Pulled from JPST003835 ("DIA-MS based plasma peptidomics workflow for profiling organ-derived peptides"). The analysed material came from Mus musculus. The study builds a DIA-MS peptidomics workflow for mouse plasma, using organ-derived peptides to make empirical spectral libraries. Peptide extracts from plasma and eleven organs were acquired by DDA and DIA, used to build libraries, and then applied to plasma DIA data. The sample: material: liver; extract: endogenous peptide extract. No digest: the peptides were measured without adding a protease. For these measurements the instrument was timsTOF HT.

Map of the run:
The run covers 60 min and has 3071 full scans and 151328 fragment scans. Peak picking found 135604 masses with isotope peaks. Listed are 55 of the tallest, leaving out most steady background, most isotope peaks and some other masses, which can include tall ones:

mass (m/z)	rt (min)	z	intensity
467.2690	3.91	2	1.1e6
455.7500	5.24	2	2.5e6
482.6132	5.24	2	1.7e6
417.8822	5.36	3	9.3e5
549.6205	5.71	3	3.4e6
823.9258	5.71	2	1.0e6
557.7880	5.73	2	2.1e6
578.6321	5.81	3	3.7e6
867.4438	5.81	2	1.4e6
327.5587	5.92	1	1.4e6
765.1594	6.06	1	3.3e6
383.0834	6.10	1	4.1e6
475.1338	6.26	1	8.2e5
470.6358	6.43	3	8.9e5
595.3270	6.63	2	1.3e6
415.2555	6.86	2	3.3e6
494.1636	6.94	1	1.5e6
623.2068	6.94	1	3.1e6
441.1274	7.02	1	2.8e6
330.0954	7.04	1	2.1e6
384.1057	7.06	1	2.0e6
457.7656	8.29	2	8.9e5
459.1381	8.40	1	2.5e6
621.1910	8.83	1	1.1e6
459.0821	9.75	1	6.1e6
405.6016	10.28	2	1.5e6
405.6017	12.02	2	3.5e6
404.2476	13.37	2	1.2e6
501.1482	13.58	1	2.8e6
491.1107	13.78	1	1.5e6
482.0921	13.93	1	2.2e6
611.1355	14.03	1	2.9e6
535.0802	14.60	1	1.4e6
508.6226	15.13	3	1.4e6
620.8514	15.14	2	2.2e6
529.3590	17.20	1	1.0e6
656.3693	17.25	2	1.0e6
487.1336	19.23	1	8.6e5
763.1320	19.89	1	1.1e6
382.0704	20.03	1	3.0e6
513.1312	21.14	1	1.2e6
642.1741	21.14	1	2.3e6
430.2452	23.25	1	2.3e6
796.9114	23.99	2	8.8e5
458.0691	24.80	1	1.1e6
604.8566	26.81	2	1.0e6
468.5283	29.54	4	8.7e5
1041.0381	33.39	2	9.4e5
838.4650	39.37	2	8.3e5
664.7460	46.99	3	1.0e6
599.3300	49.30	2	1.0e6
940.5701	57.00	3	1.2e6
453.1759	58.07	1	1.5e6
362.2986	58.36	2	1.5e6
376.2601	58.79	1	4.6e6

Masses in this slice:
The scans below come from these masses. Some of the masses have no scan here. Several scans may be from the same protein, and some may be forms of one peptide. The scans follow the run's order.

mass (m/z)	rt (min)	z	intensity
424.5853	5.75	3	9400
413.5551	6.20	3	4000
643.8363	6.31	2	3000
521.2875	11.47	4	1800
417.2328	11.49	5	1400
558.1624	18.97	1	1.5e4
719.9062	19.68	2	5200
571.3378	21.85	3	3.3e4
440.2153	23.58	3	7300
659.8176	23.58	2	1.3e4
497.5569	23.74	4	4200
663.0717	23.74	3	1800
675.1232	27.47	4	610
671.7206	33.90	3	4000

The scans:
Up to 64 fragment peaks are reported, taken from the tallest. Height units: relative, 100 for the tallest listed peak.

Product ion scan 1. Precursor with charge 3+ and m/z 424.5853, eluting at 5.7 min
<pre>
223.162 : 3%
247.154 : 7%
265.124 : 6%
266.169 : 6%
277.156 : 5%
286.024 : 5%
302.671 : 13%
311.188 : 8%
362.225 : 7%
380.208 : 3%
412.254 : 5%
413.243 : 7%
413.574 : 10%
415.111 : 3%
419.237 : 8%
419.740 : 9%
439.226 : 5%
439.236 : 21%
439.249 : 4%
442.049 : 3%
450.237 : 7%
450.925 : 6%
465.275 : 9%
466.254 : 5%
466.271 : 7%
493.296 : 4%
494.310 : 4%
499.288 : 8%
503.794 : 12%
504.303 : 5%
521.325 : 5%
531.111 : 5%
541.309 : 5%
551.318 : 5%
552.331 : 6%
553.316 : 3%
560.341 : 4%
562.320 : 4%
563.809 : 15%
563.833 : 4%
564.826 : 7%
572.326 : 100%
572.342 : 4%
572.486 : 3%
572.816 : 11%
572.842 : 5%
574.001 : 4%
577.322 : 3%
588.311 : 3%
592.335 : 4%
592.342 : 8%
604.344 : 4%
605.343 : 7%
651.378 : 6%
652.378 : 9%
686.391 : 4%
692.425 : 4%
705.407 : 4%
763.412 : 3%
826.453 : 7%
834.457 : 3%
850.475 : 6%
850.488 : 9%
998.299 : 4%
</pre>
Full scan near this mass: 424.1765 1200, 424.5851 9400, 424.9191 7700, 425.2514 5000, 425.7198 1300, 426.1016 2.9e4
Matched peaks: b4++ (247.154); b5-NH3++ (302.671); b5++ (311.188); int. AQVI (412.254); y3 (439.226); b4 (493.296); y8++ (503.794); y9-NH3++ (563.809); y9++ (572.326); y5 (651.378); y7 (850.475)
Match: KHRAQVIYTR (confident)

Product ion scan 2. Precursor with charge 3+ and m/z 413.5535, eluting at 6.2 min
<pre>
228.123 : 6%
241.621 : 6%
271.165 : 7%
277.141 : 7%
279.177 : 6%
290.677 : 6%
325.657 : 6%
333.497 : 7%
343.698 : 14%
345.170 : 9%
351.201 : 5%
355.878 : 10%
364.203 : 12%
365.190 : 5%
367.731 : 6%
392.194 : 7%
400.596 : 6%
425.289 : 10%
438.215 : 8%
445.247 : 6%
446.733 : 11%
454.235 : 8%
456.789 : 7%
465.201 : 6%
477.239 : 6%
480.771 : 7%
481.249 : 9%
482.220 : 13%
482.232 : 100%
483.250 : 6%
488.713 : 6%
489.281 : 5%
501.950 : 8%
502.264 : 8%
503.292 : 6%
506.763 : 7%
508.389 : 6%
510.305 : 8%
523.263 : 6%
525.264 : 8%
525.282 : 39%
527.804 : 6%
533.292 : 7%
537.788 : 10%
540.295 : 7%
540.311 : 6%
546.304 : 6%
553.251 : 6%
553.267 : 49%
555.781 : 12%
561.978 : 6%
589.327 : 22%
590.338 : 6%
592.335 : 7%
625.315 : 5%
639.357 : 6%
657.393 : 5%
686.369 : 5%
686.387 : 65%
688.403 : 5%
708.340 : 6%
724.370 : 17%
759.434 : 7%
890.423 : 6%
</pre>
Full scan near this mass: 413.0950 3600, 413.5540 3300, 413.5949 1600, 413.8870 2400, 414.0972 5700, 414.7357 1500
Matched peaks: b4++ (241.621); b5++ (277.141); y7++ (343.698); b3 (345.170); b9-NH3++ (438.215); b9++ (446.733); a4 (454.235); b4-NH3 (465.201); b4 (482.232); b11-H2O++ (537.788); b5 (553.267); y6 (589.327); y7 (686.387)
Match: GRMHAPGKGLSQ (fairly confident)

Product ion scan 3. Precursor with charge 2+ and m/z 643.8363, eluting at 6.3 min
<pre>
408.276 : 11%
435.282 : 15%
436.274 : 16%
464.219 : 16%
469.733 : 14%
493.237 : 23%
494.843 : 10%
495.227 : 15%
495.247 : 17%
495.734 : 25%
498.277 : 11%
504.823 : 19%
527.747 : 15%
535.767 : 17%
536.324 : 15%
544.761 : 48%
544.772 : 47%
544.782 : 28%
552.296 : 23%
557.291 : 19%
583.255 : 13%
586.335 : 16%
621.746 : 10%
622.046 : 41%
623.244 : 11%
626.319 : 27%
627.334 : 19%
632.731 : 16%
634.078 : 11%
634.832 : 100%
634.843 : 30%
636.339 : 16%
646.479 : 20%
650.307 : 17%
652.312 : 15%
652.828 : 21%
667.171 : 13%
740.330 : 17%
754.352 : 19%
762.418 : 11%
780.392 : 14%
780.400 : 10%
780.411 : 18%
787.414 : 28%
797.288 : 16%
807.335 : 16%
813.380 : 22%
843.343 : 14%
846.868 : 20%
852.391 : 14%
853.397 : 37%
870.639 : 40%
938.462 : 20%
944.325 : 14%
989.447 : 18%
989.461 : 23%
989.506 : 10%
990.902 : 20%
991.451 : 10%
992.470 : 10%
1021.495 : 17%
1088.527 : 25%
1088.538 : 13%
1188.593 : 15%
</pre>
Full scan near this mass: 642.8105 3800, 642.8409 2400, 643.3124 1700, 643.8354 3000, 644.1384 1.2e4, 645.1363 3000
Matched peaks: b9++ (469.733); y9++ (495.227); y10-H2O++ (535.767); b5 (536.324); y10++ (544.761); precursor-H2O++ (634.832); b7 (780.392); y8 (852.391); b9 (938.462); y9 (989.447); b10-H2O (1021.495); y10 (1088.527)
Match: VVVHTEDGTTTK (confident)

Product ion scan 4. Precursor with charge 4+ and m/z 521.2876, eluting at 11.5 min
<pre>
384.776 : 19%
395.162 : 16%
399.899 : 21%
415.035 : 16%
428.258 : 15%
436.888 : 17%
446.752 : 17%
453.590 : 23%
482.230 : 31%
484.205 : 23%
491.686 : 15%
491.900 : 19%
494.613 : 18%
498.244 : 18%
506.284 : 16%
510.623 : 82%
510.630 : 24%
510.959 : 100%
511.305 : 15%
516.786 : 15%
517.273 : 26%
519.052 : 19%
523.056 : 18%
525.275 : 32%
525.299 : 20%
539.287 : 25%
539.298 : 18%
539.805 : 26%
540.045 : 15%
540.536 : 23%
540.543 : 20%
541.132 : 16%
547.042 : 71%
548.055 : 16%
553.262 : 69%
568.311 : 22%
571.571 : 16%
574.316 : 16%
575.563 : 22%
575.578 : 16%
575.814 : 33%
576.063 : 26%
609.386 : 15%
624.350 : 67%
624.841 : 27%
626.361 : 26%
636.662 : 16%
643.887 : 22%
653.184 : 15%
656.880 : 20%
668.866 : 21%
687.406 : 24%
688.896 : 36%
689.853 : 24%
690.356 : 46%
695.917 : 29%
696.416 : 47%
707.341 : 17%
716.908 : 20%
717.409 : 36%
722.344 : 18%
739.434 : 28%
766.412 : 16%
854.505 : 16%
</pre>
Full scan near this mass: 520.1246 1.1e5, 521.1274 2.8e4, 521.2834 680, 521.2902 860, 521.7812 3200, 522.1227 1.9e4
Matched peaks: b4 (482.230); y14+++ (510.623); y14+++ iso1 (510.959); precursor-H2O++++ (516.786); a5 (525.275); y9++ (539.298); b5 (553.262); y4-NH3 (574.316); y11++ (624.350); b18+++ (636.662); y5-NH3 (687.406); b14++ (689.853); b7 (707.341); y13++ (716.908)
Match: GRMHAPGKGLSQSALPYRR (fairly confident)

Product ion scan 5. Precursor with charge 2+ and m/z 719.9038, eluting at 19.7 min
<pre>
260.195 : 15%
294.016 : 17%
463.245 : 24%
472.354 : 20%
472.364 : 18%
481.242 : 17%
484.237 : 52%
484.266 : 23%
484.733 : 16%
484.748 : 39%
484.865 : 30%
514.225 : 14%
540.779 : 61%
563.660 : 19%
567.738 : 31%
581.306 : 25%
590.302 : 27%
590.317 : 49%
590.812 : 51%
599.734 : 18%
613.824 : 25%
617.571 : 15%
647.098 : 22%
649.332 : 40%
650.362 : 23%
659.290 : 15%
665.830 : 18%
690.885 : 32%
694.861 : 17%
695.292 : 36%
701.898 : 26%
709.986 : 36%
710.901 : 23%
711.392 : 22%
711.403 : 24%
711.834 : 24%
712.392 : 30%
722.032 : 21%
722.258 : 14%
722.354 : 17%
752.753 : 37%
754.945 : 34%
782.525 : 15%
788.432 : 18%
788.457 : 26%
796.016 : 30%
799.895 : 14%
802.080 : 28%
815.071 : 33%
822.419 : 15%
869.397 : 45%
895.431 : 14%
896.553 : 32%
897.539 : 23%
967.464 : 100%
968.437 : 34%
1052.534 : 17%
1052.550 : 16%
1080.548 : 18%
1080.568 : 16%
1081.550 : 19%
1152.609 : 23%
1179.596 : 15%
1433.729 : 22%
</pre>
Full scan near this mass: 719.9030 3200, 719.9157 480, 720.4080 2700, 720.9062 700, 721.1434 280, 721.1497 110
Matched peaks: y2 (260.195); y4 (472.354); b9++ (484.237); b10++ (540.779); b11-H2O++ (581.306); b11++ (590.302); precursor-H2O++ (710.901); precursor-NH3++ (711.392); precursor-H2O++ iso1 (711.403); y7 (782.525); y8 (896.553); b9 (967.464); a10 (1052.550); b10 (1080.548); b10 iso1 (1081.550); b11 (1179.596)
Match: RPSSDNPNVLVLK (fairly confident)

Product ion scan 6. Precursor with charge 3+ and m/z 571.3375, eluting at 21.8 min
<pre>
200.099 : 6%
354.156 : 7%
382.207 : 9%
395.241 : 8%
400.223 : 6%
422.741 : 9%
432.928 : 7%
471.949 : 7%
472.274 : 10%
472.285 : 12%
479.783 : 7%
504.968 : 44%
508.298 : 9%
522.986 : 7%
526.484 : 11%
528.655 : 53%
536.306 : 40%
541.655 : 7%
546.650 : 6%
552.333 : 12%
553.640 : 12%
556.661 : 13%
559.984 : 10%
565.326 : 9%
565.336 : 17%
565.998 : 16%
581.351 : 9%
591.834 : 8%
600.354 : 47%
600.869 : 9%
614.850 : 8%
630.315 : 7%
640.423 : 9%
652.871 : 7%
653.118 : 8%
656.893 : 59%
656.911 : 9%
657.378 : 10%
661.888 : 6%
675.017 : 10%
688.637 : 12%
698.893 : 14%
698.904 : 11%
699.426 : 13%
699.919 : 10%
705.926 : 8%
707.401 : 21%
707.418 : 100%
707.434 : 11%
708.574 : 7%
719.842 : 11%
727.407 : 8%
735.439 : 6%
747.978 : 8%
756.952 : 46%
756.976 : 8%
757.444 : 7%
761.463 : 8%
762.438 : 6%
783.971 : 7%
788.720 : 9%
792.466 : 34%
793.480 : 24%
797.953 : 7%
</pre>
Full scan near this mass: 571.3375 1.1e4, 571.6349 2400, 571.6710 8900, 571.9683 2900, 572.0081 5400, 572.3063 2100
Matched peaks: b5-H2O (382.207); b5 (400.223); y7++ (422.741); y13+++ (504.968); y9++ (536.306); precursor-H2O+++ (565.336); y10-NH3++ (591.834); y10++ (600.354); y11++ (656.893); y12-NH3++ (698.904); y12++ (707.418); y13++ (756.952); y14++ (792.466)
Match: GAAVTLKNLTGLNQRR (fairly confident)

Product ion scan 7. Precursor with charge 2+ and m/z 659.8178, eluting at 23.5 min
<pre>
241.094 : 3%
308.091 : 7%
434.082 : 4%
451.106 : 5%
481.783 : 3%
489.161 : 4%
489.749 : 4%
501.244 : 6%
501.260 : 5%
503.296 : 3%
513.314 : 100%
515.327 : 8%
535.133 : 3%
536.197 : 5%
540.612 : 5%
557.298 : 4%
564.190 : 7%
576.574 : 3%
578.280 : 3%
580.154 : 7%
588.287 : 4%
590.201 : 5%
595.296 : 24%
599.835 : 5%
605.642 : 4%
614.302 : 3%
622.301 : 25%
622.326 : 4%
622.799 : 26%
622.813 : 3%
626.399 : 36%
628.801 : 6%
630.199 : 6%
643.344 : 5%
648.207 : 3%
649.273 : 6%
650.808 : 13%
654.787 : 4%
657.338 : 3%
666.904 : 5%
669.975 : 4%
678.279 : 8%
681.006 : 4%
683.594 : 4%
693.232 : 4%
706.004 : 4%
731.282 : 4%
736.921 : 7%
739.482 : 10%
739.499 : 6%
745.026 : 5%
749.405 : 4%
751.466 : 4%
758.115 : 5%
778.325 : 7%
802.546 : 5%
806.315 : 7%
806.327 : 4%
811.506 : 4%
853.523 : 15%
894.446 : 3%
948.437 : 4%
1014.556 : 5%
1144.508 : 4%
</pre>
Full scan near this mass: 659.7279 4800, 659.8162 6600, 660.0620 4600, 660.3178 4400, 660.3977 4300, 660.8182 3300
Matched peaks: y5 (513.314); y6 (626.399); precursor-H2O++ (650.808); b7 (693.232); a8 (778.325); b8 (806.315); b12 (1144.508)
Match: SVNADCCIPAGLR (leaning)

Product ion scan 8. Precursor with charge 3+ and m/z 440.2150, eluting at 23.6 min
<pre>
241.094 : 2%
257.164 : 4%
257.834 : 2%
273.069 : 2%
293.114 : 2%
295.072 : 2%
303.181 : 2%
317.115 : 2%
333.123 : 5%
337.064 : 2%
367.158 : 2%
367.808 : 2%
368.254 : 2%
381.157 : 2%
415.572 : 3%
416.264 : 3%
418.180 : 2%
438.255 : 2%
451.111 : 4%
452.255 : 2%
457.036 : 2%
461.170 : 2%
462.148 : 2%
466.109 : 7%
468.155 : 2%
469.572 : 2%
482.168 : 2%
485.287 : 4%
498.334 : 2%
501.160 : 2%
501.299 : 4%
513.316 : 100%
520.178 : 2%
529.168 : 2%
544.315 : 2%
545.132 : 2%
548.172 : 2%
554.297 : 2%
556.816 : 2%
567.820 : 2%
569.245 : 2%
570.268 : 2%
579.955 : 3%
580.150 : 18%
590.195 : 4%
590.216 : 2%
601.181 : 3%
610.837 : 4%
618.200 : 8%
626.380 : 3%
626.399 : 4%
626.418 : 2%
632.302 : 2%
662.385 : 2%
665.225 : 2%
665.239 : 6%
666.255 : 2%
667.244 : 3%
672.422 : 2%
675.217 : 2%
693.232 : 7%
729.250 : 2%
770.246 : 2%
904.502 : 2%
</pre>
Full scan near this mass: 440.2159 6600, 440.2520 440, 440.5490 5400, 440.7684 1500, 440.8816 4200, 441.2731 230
Matched peaks: y5++ (257.164); y4 (416.264); y5 (513.316); b6 (590.216); y6 (626.399); a7 (665.239); b7-H2O (675.217); b7 (693.232)
Match: SVNADCCIPAGLR (fairly confident)

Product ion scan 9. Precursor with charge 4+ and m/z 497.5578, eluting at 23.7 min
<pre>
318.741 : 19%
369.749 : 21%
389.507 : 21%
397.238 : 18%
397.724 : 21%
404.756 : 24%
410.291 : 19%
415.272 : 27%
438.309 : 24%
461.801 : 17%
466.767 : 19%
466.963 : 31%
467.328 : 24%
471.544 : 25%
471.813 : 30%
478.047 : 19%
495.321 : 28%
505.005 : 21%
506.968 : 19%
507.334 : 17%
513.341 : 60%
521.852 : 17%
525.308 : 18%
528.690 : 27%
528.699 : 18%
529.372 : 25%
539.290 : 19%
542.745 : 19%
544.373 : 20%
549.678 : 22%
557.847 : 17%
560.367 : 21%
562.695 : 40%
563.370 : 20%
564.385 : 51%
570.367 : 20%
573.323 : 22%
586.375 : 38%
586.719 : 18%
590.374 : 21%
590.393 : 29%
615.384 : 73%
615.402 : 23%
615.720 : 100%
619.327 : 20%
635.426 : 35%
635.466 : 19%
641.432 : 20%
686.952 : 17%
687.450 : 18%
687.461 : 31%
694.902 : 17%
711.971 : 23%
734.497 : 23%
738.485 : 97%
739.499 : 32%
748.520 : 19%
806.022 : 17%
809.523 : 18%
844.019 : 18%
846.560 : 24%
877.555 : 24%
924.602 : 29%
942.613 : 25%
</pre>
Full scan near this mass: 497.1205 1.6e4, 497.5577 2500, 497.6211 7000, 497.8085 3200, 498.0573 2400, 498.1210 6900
Matched peaks: y7++ (369.749); int. PKLV (438.309); y9++ (461.801); y5 (513.341); y16+++ (562.695); int. PKPKL (564.385); y17+++ (586.375); y18+++ (615.384); y18+++ iso1 (615.720); y6 (641.432); y13++ (686.952); y13++ iso1 (687.450); y7 (738.485); y8 (809.523)
Match: (+42.01)-TSAAELKKPPLAPKPKLVG (confident)

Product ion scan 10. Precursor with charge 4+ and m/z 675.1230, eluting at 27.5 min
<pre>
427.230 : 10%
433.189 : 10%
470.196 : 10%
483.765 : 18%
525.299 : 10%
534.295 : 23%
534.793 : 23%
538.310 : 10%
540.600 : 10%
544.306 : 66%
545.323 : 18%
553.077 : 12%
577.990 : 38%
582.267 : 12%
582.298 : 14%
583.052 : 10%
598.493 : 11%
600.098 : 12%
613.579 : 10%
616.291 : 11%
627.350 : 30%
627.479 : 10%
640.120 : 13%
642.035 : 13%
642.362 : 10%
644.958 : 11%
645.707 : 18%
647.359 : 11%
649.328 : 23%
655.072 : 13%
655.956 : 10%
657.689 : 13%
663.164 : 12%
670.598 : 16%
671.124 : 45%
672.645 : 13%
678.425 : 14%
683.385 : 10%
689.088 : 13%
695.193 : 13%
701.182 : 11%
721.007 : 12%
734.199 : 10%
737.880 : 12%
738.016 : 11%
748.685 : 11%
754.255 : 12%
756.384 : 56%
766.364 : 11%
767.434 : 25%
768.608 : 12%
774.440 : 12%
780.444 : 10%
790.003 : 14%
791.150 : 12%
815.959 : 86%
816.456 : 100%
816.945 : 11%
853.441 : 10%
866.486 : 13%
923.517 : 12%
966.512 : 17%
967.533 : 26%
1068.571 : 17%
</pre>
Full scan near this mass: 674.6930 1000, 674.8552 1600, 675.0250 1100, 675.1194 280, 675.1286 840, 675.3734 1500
Matched peaks: b7++ (427.230); b8++ (483.765); b9++ (534.295); b9++ iso1 (534.793); y15+++ (544.306); y16+++ (577.990); b5 (627.350); b6 (756.384); y14++ (767.434); y15++ (815.959); y15++ iso1 (816.456); b7 (853.441); y16++ (866.486); b8 (966.512)
Match: ERELVEPLTPSGEAPNQAHLRILK (fairly confident)

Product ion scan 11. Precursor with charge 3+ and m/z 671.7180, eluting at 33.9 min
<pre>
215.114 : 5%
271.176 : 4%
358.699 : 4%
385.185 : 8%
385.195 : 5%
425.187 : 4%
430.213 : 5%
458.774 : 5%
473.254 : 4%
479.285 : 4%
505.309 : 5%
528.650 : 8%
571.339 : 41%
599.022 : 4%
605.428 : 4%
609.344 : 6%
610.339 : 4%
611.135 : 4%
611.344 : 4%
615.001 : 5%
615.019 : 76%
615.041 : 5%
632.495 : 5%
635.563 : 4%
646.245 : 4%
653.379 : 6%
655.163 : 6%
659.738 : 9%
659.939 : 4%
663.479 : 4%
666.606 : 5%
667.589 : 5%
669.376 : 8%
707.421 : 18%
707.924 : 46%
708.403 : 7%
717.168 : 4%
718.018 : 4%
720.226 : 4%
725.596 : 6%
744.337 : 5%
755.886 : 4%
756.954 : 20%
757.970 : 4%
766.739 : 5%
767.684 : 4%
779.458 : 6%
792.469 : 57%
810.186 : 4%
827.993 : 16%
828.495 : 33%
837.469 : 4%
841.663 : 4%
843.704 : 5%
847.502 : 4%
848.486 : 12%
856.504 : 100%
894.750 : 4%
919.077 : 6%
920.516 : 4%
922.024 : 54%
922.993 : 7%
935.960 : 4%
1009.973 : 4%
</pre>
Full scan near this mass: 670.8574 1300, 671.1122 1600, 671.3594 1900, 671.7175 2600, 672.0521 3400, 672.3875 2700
Against scan 6, the neutral mass is about 301.14 Da heavier. The peaks in common include scan 6's y12++, y13++ and y14++.
Matched peaks: b5 (430.213); y8++ (479.285); y16+++ (571.339); y17+++ (615.019); y5-NH3 (669.376); y12++ (707.421); y13++ (756.954); y14++ (792.469); y15++ (827.993); y15++ iso1 (828.495); y16-H2O++ (847.502); y16++ (856.504); y17++ (922.024)
Match: GLMGAAVTLKNLTGLNQRR (fairly confident)

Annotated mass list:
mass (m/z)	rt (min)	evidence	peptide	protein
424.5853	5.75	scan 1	KHRAQVIYTR	Rps25
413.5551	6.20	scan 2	GRMHAPGKGLSQ	Rps13
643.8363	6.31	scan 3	VVVHTEDGTTTK	Atp5f1d
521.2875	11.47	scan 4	GRMHAPGKGLSQSALPYRR	Rps13
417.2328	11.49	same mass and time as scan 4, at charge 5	GRMHAPGKGLSQSALPYRR	Rps13
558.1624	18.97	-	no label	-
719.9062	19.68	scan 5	RPSSDNPNVLVLK	Slc25a16
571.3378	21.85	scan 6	GAAVTLKNLTGLNQRR	Coq9
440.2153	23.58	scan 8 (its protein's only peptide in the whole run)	SVNADCCIPAGLR	Prdm13 (rests on one peptide)
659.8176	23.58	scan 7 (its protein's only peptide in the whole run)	SVNADCCIPAGLR (uncertain)	Prdm13, if the peptide is right (rests on one peptide)
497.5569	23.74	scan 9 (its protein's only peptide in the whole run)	(+42.01)-TSAAELKKPPLAPKPKLVG	Fgd6 (rests on one peptide)
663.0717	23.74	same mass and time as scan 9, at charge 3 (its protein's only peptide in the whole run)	(+42.01)-TSAAELKKPPLAPKPKLVG	Fgd6 (rests on one peptide)
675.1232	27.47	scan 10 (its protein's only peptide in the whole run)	ERELVEPLTPSGEAPNQAHLRILK	Egfr (rests on one peptide)
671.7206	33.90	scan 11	GLMGAAVTLKNLTGLNQRR	Coq9

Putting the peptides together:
- Scans 2 and 4: 2 peptides of Small ribosomal subunit protein uS15 (Rps13, P62301). These scans cover residues 2-20 of its 151 residues.
- Scans 6 and 11: 2 peptides of Ubiquinone biosynthesis protein COQ9, mitochondrial (Coq9, Q8K1Z0). These scans cover residues 295-313 of its 313 residues.